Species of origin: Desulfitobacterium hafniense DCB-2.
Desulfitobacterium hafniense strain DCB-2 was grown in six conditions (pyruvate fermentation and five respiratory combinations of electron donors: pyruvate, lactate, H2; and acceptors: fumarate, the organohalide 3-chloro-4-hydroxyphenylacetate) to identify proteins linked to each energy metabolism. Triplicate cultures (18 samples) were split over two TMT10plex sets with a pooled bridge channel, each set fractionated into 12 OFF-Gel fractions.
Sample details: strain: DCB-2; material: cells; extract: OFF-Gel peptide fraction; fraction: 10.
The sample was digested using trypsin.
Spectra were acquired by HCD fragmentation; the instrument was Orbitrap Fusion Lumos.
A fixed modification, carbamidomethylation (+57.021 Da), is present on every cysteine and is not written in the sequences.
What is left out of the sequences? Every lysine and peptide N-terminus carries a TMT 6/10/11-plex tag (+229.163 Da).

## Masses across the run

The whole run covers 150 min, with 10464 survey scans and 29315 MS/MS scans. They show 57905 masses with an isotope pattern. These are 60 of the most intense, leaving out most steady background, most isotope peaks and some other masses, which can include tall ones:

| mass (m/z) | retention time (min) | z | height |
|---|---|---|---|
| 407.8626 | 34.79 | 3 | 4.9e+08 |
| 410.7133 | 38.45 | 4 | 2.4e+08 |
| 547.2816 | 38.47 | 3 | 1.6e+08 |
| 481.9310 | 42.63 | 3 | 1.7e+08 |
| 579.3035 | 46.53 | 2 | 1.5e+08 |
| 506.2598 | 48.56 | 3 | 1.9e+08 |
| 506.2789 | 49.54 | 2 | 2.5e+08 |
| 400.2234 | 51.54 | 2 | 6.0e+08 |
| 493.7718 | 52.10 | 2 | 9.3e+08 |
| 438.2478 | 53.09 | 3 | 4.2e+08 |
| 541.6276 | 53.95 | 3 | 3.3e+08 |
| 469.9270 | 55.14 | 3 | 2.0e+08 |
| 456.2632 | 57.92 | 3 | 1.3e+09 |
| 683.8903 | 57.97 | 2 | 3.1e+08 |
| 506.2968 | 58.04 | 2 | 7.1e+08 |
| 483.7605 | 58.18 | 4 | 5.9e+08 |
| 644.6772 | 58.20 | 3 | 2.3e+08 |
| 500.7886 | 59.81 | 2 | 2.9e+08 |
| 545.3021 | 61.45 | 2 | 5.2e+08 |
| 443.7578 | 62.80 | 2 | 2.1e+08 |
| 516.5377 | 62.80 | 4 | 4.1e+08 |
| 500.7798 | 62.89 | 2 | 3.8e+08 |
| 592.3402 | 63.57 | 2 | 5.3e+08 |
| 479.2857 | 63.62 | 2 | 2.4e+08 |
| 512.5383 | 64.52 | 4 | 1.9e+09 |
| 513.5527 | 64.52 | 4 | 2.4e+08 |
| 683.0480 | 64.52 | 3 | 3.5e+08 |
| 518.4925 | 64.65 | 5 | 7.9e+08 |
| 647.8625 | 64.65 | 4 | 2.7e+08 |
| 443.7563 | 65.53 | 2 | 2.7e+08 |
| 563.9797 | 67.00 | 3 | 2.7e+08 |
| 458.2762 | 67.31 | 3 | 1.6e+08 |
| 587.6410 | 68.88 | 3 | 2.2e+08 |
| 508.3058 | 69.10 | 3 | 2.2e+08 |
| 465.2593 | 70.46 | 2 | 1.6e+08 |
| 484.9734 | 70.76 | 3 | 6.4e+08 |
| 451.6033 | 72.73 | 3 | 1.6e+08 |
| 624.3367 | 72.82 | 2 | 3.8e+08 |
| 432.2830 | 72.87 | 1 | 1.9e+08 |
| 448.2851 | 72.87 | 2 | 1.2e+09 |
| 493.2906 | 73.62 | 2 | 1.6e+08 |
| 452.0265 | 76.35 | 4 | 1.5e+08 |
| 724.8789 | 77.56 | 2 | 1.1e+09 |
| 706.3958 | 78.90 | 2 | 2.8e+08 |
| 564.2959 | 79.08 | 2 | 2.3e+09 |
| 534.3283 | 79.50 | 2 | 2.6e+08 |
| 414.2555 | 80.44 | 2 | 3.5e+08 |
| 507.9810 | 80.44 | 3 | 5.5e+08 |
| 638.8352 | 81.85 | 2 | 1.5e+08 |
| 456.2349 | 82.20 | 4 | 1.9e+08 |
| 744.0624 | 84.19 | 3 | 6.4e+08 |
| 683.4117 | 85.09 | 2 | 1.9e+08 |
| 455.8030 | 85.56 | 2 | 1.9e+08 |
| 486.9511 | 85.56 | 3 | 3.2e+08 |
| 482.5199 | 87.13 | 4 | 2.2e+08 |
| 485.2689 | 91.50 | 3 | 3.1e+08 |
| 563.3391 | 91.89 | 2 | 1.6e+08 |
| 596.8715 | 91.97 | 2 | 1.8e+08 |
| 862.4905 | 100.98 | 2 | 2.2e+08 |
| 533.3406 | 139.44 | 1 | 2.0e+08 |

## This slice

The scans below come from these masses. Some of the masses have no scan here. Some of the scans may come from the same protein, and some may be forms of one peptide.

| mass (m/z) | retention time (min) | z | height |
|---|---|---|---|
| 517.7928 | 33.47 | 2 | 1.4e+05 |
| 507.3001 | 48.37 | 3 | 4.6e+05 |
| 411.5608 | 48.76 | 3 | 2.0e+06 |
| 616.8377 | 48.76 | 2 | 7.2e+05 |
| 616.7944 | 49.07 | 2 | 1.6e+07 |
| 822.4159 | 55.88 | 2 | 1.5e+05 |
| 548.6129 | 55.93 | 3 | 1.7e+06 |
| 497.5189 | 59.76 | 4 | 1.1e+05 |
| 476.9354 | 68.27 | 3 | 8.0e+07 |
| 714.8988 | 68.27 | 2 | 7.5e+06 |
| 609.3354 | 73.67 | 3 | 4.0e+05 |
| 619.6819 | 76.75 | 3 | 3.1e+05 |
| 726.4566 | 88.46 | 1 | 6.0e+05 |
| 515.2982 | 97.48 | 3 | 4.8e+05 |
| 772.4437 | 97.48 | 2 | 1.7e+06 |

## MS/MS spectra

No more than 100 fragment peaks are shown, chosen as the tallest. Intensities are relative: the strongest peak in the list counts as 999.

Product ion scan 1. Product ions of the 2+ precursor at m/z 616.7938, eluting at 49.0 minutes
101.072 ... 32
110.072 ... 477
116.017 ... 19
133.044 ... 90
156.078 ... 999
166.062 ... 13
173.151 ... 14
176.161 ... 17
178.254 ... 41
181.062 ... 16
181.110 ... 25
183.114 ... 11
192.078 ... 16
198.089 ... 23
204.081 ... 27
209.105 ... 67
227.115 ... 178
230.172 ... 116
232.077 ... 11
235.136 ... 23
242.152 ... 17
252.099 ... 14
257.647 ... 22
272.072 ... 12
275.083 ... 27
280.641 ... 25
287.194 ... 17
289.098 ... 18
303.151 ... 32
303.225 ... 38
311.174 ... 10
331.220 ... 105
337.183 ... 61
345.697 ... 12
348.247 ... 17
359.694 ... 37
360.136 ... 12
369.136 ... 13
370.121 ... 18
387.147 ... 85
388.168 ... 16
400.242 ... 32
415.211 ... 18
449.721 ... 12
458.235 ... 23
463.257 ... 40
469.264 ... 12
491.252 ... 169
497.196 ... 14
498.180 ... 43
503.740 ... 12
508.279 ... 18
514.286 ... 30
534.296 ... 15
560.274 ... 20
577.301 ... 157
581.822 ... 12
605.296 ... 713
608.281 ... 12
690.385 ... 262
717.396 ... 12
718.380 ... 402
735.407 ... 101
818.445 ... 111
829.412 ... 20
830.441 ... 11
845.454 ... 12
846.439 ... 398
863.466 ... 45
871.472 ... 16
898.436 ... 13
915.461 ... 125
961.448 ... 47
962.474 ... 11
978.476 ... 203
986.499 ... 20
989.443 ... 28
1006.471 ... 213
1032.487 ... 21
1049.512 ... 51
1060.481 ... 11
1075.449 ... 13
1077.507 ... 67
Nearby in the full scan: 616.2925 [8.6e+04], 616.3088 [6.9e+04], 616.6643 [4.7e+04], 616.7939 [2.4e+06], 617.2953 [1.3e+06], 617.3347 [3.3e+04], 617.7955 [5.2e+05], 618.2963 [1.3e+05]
Assigned peaks: imm Q = 101.072; imm H = 110.072; imm C(cam) = 133.044; y1 = 156.078; CA-CO internal = 204.081; y2-H2O = 209.105; y2 = 227.115; whole tag = 230.172; CA internal = 232.077; LQ internal = 242.152; CN internal = 275.083; QC internal = 289.098; a1 = 303.225; b1 = 331.220; QCA internal = 360.136; y3-H2O = 369.136; y3 = 387.147; CNL internal = 388.168; a2 = 463.257; b2 = 491.252; y4-H2O = 497.196; y4-NH3 = 498.180; a3 = 577.301; b3 = 605.296; p-NH3²⁺ = 608.281; a4 = 690.385; b4 = 718.380; a5 = 818.445; b5-NH3 = 829.412; b5 = 846.439; a6 = 978.476; b6-NH3 = 989.443; b6 = 1006.471; a7 = 1049.512; b7-NH3 = 1060.481; b7 = 1077.507
Peptide call: TCNLQCAH
Reliability: 99%
Protein: Mycofactocin maturase MftC (Dhaf_3352, B8G2M0)

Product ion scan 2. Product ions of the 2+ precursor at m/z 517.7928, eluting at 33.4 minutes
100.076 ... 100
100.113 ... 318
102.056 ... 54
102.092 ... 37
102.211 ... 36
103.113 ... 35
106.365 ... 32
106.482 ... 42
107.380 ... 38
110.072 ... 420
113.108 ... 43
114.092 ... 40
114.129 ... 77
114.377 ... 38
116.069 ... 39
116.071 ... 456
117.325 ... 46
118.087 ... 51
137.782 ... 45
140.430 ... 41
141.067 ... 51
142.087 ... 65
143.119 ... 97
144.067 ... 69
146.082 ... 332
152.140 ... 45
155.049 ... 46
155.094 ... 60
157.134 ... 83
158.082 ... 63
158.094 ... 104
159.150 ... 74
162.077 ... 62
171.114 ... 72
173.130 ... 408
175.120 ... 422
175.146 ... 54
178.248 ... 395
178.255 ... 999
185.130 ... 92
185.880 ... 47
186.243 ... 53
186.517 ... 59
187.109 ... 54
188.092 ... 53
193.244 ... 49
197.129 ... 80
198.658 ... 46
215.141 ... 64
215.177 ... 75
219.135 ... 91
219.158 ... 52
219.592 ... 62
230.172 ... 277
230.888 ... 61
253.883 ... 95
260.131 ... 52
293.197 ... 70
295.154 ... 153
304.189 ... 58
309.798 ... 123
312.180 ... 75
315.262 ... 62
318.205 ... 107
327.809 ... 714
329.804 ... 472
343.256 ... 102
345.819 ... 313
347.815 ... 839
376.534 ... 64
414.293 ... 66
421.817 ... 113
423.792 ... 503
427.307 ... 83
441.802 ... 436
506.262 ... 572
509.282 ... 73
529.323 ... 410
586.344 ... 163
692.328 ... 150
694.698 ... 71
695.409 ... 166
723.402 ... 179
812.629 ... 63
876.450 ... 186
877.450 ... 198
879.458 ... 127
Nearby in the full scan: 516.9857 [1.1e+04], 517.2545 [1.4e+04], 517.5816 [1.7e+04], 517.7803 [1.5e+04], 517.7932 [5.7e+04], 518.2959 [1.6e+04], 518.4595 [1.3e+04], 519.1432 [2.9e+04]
Assigned peaks: imm H = 110.072; y1-NH3 = 158.094; y1 = 175.120; whole tag = 230.172; y2-NH3 = 295.154; y2 = 312.180; a1 = 315.262; b1 = 343.256; b2 = 414.293; y4 = 506.262; p-NH3²⁺ = 509.282; b3 = 529.323; b4 = 586.344; y6 = 692.328; a5 = 695.409; b5 = 723.402
Peptide call: IADGHHR
Reliability: 98%
Protein: DUF1015 domain-containing protein (Dhaf_4577, B8FWT0)

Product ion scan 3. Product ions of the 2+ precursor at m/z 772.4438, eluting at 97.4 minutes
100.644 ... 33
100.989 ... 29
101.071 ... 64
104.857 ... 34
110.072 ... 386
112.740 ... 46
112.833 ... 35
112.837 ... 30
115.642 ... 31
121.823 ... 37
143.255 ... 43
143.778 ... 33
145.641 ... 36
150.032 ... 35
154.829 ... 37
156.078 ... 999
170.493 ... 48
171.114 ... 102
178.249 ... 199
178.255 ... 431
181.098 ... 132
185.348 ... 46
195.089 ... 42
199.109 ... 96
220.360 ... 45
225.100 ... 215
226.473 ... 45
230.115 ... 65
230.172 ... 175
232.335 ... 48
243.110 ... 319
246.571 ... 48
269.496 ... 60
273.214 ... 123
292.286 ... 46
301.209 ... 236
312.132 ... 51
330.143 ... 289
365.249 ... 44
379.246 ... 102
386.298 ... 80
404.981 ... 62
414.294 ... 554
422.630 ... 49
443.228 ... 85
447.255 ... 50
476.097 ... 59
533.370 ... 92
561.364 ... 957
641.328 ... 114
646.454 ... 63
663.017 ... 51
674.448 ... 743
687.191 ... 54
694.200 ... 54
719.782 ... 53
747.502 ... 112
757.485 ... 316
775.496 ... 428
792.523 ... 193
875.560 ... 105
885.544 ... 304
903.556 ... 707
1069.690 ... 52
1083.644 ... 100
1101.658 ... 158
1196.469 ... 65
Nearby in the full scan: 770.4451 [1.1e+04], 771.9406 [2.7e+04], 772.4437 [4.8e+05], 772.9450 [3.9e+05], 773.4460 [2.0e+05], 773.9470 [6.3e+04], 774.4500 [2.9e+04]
Assigned peaks: imm Q = 101.071; imm H = 110.072; y1 = 156.078; PT-CO internal = 171.114; PT-H2O internal = 181.098; PT internal = 199.109; y2-H2O = 225.100; TQ internal = 230.115; whole tag = 230.172; y2 = 243.110; a1 = 273.214; b1 = 301.209; y3-H2O = 312.132; y3 = 330.143; a2 = 386.298; b2 = 414.294; y4 = 443.228; a3 = 533.370; b3 = 561.364; y6 = 641.328; a4 = 646.454; b4 = 674.448; a5 = 747.502; b5-H2O = 757.485; b5 = 775.496; a6 = 875.560; b6-H2O = 885.544; b6 = 903.556; b8-H2O = 1083.644; b8 = 1101.658
Peptide call: ALFLTQPTISSH
Reliability: 99%
Protein: Transcriptional regulator, LysR family (Dhaf_1115, B8FZV1)

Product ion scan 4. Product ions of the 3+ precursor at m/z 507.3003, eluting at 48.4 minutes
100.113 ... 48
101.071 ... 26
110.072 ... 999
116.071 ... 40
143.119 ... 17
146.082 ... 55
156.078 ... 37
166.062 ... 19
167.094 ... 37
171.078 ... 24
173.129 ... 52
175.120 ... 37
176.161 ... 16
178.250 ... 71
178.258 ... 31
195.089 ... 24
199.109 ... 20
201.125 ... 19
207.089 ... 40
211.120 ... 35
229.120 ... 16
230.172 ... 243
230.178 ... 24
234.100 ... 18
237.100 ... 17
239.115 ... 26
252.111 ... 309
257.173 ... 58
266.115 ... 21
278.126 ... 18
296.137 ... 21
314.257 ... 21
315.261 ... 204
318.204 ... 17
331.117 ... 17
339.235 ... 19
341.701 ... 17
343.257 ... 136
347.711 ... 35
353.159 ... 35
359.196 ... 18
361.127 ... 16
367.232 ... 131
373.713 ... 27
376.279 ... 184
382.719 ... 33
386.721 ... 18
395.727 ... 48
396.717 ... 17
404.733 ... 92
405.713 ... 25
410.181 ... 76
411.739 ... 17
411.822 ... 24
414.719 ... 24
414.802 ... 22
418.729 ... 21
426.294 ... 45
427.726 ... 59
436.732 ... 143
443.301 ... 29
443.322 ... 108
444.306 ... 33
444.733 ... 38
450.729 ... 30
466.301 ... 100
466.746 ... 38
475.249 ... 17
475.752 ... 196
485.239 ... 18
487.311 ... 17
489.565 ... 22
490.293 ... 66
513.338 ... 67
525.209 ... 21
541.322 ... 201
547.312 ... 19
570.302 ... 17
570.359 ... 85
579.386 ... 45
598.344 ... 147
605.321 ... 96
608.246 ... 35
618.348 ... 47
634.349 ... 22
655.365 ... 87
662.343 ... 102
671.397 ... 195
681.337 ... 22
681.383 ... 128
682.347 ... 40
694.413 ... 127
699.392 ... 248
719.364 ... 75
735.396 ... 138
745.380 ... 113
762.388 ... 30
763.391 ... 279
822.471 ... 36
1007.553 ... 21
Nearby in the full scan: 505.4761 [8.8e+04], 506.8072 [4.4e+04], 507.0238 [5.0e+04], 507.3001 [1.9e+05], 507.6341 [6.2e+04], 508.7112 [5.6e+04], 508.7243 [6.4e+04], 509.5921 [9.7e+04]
Assigned peaks: imm Q = 101.071; imm H = 110.072; whole tag = 230.172; y2²⁺ = 257.173; a1 = 339.235; b4²⁺ = 347.711; b1 = 367.232; y1 = 376.279; b5²⁺ = 411.739; b2 = 466.301; LDQQ internal = 485.239; y2 = 513.338; y3 = 570.359; b3 = 579.386; b4 = 694.413; b5 = 822.471; b7 = 1007.553
Peptide call: HVLDQQGHK
Reliability: 99%
Protein: ABC3 transporter permease protein domain-containing protein (Dhaf_4677, B8FXS3)

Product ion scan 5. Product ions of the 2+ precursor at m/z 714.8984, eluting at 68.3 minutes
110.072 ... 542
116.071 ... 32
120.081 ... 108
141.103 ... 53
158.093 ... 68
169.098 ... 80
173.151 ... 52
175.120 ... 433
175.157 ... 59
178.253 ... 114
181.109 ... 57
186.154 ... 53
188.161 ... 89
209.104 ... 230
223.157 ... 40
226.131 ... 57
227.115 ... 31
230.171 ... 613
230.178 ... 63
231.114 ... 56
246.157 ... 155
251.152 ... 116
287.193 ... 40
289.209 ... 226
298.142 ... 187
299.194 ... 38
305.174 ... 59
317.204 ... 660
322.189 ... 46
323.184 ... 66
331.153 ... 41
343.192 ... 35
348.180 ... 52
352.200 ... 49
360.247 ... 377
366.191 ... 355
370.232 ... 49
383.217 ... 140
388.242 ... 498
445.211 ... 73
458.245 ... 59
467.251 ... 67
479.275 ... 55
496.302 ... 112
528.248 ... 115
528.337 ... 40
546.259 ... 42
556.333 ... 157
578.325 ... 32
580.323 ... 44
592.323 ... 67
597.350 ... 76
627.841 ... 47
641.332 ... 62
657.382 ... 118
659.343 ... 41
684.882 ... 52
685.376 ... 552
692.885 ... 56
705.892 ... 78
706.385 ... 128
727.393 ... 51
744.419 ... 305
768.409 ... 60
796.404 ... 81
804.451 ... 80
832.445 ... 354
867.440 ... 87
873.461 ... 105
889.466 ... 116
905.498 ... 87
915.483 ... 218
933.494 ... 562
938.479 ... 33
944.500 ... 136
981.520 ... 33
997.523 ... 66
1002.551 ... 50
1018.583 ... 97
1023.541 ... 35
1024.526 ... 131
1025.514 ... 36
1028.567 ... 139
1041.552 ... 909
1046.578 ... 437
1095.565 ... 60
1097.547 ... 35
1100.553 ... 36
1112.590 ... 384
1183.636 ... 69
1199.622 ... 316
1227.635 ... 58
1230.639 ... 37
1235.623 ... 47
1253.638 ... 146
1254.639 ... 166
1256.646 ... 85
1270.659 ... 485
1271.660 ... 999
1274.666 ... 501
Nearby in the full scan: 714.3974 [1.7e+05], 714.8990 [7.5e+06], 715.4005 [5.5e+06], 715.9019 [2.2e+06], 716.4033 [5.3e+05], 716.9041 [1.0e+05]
Assigned peaks: imm H = 110.072; imm F = 120.081; AP-CO internal = 141.103; y1-NH3 = 158.093; AP internal = 169.098; y1 = 175.120; HA-CO internal = 181.109; HA internal = 209.104; LH-CO internal = 223.157; whole tag = 230.171; y2 = 246.157; LH internal = 251.152; a1 = 289.209; PAE internal = 298.142; b1 = 317.204; LHA internal = 322.189; TLH internal = 352.200; a2 = 360.247; y3-NH3 = 366.191; b2-H2O = 370.232; y3 = 383.217; b2 = 388.242; PAEF internal = 445.211; y4-NH3 = 479.275; y4 = 496.302; a4 = 528.337; PAEFT internal = 546.259; b4 = 556.333; y5-NH3 = 580.323; b9²⁺ = 592.323; y5 = 597.350; b10²⁺ = 627.841; a5 = 657.382; PAEFTL internal = 659.343; b5 = 685.376; p-H2O²⁺ = 705.892; p-NH3²⁺ = 706.385; y6-NH3 = 727.393; y6 = 744.419; a6 = 804.451; b6 = 832.445; y7 = 873.461; a7 = 905.498; b7-H2O = 915.483; b7 = 933.494; y8 = 944.500; a8 = 1018.583; y9-H2O = 1023.541; y9-NH3 = 1024.526; b8-H2O = 1028.567; y9 = 1041.552; b8 = 1046.578; y10-NH3 = 1095.565; y10 = 1112.590; b9 = 1183.636
Peptide call: SAPAEFTLHAR
Reliability: 99%
Protein: Glycine betaine methyltransferase (mtgB, Q24SP7)

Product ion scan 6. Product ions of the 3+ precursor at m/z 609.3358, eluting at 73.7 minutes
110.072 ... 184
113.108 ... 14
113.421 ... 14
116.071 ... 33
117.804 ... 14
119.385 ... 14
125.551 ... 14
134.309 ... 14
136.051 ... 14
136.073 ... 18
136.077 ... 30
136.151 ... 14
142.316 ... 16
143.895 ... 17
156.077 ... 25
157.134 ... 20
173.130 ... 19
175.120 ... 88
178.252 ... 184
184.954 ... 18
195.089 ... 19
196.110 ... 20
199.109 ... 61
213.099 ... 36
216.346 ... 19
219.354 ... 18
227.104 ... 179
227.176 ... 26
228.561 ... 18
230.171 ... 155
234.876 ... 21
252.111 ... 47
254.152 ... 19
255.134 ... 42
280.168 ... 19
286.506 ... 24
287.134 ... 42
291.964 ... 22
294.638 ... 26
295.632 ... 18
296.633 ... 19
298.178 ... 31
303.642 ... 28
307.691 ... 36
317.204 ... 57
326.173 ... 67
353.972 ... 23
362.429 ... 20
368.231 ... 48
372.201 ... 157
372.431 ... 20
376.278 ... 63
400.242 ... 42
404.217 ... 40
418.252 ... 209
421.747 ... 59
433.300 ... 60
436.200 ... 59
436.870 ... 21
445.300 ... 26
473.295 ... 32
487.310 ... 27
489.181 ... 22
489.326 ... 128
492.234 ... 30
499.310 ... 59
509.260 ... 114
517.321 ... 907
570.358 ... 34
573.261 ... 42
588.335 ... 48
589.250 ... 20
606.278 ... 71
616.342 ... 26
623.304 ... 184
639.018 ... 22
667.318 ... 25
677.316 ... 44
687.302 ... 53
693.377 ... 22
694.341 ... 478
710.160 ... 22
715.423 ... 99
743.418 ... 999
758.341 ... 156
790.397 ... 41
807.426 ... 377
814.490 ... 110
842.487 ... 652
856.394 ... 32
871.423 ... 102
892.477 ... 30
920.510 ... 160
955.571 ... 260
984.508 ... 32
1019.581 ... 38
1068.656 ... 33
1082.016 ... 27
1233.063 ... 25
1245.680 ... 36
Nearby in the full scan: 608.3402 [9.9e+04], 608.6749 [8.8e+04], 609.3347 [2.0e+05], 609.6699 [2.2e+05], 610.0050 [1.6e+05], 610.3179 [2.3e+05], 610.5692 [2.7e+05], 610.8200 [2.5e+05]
Assigned peaks: imm H = 110.072; y1 = 175.120; HG internal = 195.089; PE-CO internal = 199.109; PE internal = 227.104; II internal = 227.176; whole tag = 230.171; NH internal = 252.111; y5-CH4SO²⁺ = 255.134; TVP-H2O internal = 280.168; y5²⁺ = 287.134; TVP internal = 298.178; b1 = 317.204; VPE internal = 326.173; y4-CH4SO = 372.201; b2-H2O = 400.242; b2 = 418.252; y4 = 436.200; a3 = 489.326; b3-H2O = 499.310; y5-CH4SO = 509.260; b3 = 517.321; y5 = 573.261; y6-CH4SO = 623.304; y6 = 687.302; y7-CH4SO = 694.341; a5 = 715.423; b5 = 743.418; y7 = 758.341; y8-CH4SO = 807.426; a6 = 814.490; b6 = 842.487; y8 = 871.423; y9-CH4SO = 920.510; b7 = 955.571; y9 = 984.508; y10-CH4SO = 1019.581; b8 = 1068.656; y12-CH4SO = 1245.680
Peptide call: STVPEVIIANHGGM[+15.9949]R
Reliability: 99%
Protein: Purine nucleoside phosphorylase (Dhaf_3448, B8FPN4)

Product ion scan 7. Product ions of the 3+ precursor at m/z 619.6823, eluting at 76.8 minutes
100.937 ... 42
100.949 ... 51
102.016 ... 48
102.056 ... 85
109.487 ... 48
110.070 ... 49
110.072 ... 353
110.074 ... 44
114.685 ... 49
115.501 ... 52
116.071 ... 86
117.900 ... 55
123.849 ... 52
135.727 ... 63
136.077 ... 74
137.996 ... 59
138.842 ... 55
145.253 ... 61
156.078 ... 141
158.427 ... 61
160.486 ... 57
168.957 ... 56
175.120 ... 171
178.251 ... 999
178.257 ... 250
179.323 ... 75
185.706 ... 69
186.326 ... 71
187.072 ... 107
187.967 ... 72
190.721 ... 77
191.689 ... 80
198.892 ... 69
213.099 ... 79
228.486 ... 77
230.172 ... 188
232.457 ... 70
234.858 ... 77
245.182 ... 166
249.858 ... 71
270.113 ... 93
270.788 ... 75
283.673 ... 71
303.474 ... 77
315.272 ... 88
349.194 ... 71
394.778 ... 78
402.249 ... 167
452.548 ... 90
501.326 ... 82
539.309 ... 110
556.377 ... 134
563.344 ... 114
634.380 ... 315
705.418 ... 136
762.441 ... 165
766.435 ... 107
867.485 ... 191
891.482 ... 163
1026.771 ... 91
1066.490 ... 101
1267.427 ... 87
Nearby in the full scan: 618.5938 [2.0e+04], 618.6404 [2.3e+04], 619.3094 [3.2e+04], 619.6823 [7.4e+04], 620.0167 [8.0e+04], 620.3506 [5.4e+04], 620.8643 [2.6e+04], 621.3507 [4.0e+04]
Assigned peaks: imm E = 102.056; imm H = 110.072; imm Y = 136.077; y1 = 175.120; whole tag = 230.172; y4 = 402.249; y5 = 539.309; b3 = 563.344; b4 = 634.380; b5 = 705.418; b6 = 762.441; y8 = 766.435; y9 = 867.485; b7 = 891.482
Peptide call: GLYAAGEVTGGIHGAVR
Reliability: 99%
Protein: Flavocytochrome c (Dhaf_3768, B8FRM4)

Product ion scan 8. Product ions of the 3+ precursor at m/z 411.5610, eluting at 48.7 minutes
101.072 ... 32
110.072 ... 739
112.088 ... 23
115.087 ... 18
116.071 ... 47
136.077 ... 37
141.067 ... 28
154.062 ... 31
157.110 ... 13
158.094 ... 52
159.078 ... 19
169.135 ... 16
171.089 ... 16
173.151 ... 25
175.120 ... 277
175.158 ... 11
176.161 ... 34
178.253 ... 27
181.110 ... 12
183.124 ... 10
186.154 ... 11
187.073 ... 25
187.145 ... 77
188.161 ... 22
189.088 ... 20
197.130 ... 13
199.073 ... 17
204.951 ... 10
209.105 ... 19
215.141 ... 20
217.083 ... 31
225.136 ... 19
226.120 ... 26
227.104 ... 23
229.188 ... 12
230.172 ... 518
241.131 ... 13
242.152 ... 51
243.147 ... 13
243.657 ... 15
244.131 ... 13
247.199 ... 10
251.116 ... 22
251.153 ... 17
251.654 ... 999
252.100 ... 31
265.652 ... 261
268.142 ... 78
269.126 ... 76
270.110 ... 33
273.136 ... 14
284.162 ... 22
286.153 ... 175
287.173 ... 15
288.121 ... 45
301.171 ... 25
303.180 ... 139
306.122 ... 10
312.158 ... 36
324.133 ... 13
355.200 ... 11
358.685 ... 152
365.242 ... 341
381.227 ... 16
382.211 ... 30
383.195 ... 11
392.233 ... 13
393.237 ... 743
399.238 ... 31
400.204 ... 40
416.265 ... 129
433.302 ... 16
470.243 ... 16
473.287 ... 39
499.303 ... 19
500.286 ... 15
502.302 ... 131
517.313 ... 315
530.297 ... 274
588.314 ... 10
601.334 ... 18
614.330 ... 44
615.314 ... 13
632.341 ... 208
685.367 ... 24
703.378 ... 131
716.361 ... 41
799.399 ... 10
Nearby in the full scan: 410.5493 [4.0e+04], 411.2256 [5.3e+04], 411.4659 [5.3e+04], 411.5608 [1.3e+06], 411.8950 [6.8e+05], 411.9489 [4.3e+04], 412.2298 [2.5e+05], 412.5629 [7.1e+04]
Assigned peaks: imm Q = 101.072; imm H = 110.072; imm R-NH3 = 112.088; imm Y = 136.077; y1-H2O = 157.110; y1-NH3 = 158.094; AD-CO internal = 159.078; y1 = 175.120; HA-CO internal = 181.110; AD internal = 187.073; TL-CO internal = 187.145; DT-CO internal = 189.088; TL-H2O internal = 197.130; DT-H2O internal = 199.073; HA internal = 209.105; TL internal = 215.141; DT internal = 217.083; whole tag = 230.172; LQ internal = 242.152; b2²⁺ = 265.652; ADT-H2O internal = 270.110; y2-NH3 = 286.153; ADT internal = 288.121; b3²⁺ = 301.171; y2 = 303.180; HAD internal = 324.133; b4²⁺ = 358.685; a1 = 365.242; b1 = 393.237; y3-NH3 = 399.238; b5-H2O²⁺ = 400.204; y3 = 416.265; y4-H2O = 499.303; y4-NH3 = 500.286; a2 = 502.302; y4 = 517.313; b2 = 530.297; b3 = 601.334; y5-H2O = 614.330; y5-NH3 = 615.314; y5 = 632.341; y6-H2O = 685.367; y6 = 703.378; b4 = 716.361; b5-H2O = 799.399
Peptide call: YHADTLQR
Reliability: 99%
Protein: Ribonuclease 3 (rnc, B8FRR9)

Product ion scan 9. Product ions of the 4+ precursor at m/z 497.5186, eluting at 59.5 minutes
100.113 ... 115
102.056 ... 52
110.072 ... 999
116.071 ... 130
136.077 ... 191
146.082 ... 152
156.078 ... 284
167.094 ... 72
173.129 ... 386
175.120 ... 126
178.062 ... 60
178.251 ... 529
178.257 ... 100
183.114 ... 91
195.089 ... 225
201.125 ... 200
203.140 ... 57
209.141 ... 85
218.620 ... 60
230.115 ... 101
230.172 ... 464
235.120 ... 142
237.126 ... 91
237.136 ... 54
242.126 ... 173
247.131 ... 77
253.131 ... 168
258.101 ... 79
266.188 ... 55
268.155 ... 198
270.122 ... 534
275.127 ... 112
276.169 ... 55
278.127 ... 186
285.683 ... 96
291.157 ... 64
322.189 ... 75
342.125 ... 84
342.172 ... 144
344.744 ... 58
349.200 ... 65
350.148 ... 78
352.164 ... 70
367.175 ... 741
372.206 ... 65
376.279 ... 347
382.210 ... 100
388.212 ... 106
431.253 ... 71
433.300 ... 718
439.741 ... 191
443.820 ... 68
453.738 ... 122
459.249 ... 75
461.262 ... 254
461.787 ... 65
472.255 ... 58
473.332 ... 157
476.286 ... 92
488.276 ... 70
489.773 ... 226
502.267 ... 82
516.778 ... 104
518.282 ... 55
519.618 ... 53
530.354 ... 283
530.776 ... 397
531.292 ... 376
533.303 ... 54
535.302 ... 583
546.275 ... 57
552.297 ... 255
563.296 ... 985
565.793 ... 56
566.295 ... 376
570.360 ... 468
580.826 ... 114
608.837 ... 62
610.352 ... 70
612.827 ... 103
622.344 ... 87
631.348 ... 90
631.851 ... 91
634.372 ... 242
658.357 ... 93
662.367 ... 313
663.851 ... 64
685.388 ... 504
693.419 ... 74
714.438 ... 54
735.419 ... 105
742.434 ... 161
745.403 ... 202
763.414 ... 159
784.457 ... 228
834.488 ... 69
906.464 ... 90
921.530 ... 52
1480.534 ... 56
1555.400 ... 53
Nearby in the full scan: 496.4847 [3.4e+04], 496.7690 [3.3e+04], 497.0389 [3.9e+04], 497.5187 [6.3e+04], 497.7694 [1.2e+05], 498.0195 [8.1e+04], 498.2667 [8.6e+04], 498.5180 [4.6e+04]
Assigned peaks: y1 = 175.120; whole tag = 230.172; y4²⁺ = 268.155; y2 = 322.189; b4 = 622.344
Peptide call: SFASQTQM[+15.9949]GIRNVFR
Reliability: 60%
Protein: ABC3 transporter permease protein domain-containing protein (Dhaf_4677, B8FXS3), if the peptide is right

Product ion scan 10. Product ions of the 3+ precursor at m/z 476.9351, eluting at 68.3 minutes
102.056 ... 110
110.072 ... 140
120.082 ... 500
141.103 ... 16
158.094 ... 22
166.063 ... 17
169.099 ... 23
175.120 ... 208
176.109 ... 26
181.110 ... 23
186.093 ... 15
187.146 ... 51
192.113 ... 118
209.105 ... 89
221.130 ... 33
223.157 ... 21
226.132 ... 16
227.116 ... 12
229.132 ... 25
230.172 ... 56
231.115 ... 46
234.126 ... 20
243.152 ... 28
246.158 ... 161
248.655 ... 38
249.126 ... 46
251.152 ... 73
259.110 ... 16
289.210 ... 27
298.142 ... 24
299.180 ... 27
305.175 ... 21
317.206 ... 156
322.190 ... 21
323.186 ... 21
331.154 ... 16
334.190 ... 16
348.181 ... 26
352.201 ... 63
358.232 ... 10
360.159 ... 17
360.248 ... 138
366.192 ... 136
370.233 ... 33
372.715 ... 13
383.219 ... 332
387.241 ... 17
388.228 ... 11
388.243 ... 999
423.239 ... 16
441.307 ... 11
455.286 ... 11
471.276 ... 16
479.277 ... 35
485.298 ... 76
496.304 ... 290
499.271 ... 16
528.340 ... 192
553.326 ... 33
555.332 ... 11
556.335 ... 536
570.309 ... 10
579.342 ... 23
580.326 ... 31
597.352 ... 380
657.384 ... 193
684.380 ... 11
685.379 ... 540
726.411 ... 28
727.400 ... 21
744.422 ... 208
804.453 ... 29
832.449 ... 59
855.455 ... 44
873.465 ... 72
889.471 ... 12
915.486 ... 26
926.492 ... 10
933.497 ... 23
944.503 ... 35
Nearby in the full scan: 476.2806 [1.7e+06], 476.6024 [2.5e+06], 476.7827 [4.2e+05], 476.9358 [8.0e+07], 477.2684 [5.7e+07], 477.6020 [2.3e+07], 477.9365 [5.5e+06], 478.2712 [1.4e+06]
Same neutral mass as scan 5, in a different charge state and at about the same time. Recurring here: scan 5's y1, y2, y3, y4, y5, y6, y7 and y8.
Assigned peaks: imm E = 102.056; imm H = 110.072; imm F = 120.082; AP-CO internal = 141.103; y1-NH3 = 158.094; AP internal = 169.099; y1 = 175.120; HA-CO internal = 181.110; y3²⁺ = 192.113; HA internal = 209.105; FT-CO internal = 221.130; LH-CO internal = 223.157; y2-NH3 = 229.132; whole tag = 230.172; FT-H2O internal = 231.115; y2 = 246.158; y4²⁺ = 248.655; FT internal = 249.126; LH internal = 251.152; a1 = 289.210; PAE internal = 298.142; y5²⁺ = 299.180; b1 = 317.206; LHA internal = 322.190; TLH-H2O internal = 334.190; TLH internal = 352.201; a2 = 360.248; y3-NH3 = 366.192; b2-H2O = 370.233; y6²⁺ = 372.715; y3 = 383.219; b2 = 388.243; TLHA internal = 423.239; y4-NH3 = 479.277; b3 = 485.298; y4 = 496.304; FTLH internal = 499.271; a4 = 528.340; b4 = 556.335; y5-H2O = 579.342; y5-NH3 = 580.326; y5 = 597.352; a5 = 657.384; b5 = 685.379; y6-H2O = 726.411; y6-NH3 = 727.400; y6 = 744.422; a6 = 804.453; b6 = 832.449; y7-H2O = 855.455; y7 = 873.465; b7-H2O = 915.486; y8-H2O = 926.492; b7 = 933.497; y8 = 944.503
Peptide call: SAPAEFTLHAR
Reliability: 99%
Protein: Glycine betaine methyltransferase (mtgB, Q24SP7)

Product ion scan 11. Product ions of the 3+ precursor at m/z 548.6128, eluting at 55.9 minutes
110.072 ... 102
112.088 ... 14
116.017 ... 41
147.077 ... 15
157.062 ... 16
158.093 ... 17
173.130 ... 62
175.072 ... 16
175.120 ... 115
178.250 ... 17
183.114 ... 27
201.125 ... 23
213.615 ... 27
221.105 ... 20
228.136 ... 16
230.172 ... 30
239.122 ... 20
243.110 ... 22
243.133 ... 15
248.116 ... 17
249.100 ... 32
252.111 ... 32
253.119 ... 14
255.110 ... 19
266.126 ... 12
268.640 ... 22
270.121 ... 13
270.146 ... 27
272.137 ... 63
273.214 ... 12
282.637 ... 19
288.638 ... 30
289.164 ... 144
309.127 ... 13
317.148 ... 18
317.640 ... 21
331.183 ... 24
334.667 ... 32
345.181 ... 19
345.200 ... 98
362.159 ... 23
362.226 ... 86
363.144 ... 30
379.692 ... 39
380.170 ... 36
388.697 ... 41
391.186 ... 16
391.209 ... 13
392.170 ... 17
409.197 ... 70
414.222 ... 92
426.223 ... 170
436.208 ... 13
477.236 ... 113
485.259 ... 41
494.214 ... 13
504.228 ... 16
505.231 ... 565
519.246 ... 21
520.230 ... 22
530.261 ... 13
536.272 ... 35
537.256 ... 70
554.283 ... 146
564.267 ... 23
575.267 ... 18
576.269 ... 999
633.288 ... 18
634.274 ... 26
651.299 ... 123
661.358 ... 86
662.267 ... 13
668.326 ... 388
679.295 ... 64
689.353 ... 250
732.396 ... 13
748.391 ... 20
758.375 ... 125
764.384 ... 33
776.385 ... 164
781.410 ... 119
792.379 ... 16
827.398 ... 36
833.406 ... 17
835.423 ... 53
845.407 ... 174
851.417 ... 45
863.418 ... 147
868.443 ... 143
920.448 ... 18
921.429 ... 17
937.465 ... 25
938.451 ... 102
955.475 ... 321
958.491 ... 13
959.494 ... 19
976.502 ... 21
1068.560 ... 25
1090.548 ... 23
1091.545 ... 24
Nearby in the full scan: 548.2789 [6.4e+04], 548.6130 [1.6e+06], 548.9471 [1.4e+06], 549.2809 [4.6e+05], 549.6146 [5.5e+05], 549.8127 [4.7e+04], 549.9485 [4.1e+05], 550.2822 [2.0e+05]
Assigned peaks: imm H = 110.072; imm R-NH3 = 112.088; SS-CO internal = 147.077; SS-H2O internal = 157.062; y1-NH3 = 158.093; IS-CO internal = 173.130; SS internal = 175.072; y1 = 175.120; IS-H2O internal = 183.114; IS internal = 201.125; y3²⁺ = 213.615; LN internal = 228.136; whole tag = 230.172; NQ internal = 243.110; HN internal = 252.111; QH internal = 266.126; y2-NH3 = 272.137; y2 = 289.164; y5²⁺ = 334.667; b1 = 345.200; NQH internal = 380.170; y6²⁺ = 391.209; y3-NH3 = 409.197; y3 = 426.223; a2 = 477.236; NQHN internal = 494.214; b2 = 505.231; y4-H2O = 536.272; y4-NH3 = 537.256; y4 = 554.283; b3 = 576.269; y5-NH3 = 651.299; a4 = 661.358; y5 = 668.326; b4 = 689.353; a5 = 748.391; b5-H2O = 758.375; y6-NH3 = 764.384; b5 = 776.385; y6 = 781.410; a6 = 835.423; b6-H2O = 845.407; y7-NH3 = 851.417; b6 = 863.418; y7 = 868.443; y8-H2O = 937.465; y8-NH3 = 938.451; y8 = 955.475; b7-H2O = 958.491; b7 = 976.502; y9 = 1068.560; b8 = 1090.548; b8 13C = 1091.545
Peptide call: DCAISSLNQHNR
Reliability: 99%
Protein: Transcriptional regulator, LysR family (Dhaf_1115, B8FZV1)

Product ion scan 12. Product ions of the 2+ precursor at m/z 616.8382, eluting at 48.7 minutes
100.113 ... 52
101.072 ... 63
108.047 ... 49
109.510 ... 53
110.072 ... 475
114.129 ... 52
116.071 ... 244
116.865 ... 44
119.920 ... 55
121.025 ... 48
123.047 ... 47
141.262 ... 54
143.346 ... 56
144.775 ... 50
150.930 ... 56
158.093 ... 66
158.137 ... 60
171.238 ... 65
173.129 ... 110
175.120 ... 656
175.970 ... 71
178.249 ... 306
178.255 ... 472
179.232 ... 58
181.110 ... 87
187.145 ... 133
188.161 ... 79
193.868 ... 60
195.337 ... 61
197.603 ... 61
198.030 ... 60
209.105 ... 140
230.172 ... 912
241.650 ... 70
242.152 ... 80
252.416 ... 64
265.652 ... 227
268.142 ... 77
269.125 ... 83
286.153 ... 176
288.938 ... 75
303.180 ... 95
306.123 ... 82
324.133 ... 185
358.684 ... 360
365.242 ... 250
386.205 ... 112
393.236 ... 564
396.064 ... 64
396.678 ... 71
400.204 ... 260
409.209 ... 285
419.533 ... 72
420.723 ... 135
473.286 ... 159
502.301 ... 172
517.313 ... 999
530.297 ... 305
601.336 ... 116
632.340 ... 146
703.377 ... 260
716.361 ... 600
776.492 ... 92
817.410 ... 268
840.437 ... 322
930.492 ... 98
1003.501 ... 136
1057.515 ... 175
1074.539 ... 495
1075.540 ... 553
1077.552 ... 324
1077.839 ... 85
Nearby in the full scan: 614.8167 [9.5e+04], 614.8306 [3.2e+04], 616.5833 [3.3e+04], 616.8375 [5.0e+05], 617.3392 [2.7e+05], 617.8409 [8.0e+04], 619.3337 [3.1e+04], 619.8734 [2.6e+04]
The same neutral mass as scan 8, at another charge and at about the same time. Shared peaks include scan 8's b3, b4, b4²⁺, y1, y2, y4, y5 and y6.
Assigned peaks: imm Q = 101.072; imm H = 110.072; y1-NH3 = 158.093; y1 = 175.120; HA-CO internal = 181.110; HA internal = 209.105; whole tag = 230.172; LQ internal = 242.152; y2-NH3 = 286.153; y2 = 303.180; HAD internal = 324.133; b4²⁺ = 358.684; a1 = 365.242; b1 = 393.236; b5-H2O²⁺ = 400.204; b5²⁺ = 409.209; y7²⁺ = 420.723; a2 = 502.301; y4 = 517.313; b2 = 530.297; b3 = 601.336; y5 = 632.340; y6 = 703.377; b4 = 716.361; b5 = 817.410; y7 = 840.437; b6 = 930.492
Peptide call: YHADTLQR
Reliability: 99%
Protein: Ribonuclease 3 (rnc, B8FRR9)

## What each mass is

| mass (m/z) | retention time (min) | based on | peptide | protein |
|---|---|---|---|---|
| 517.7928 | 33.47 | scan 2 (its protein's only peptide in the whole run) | IADGHHR | DUF1015 domain-containing protein (B8FWT0) (rests on one peptide) |
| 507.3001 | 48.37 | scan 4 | HVLDQQGHK | ABC3 transporter permease protein domain-containing protein (B8FXS3) |
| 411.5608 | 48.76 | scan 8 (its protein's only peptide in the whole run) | YHADTLQR | rnc (rests on one peptide) |
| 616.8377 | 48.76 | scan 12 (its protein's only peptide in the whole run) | YHADTLQR | rnc (rests on one peptide) |
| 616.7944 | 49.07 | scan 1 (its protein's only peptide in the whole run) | TCNLQCAH | Mycofactocin maturase MftC (B8G2M0) (rests on one peptide) |
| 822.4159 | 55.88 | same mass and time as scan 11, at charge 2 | DCAISSLNQHNR | Transcriptional regulator, LysR family (B8FZV1) |
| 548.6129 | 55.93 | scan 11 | DCAISSLNQHNR | Transcriptional regulator, LysR family (B8FZV1) |
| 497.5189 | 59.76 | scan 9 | SFASQTQM[+15.9949]GIRNVFR (uncertain) | ABC3 transporter permease protein domain-containing protein (B8FXS3), if the peptide is right |
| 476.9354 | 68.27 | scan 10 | SAPAEFTLHAR | mtgB |
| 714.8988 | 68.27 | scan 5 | SAPAEFTLHAR | mtgB |
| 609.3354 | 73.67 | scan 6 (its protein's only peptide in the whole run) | STVPEVIIANHGGM[+15.9949]R | Purine nucleoside phosphorylase (B8FPN4) (rests on one peptide) |
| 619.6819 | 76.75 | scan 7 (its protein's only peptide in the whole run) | GLYAAGEVTGGIHGAVR | Flavocytochrome c (B8FRM4) (rests on one peptide) |
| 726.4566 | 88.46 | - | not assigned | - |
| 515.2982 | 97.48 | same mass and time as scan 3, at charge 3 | ALFLTQPTISSH | Transcriptional regulator, LysR family (B8FZV1) |
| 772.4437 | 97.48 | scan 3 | ALFLTQPTISSH | Transcriptional regulator, LysR family (B8FZV1) |

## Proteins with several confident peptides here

- Scans 3 and 11: 2 peptides of Transcriptional regulator, LysR family (Dhaf_1115, B8FZV1). These scans cover residues 24-35 and 76-87 of its 301 residues.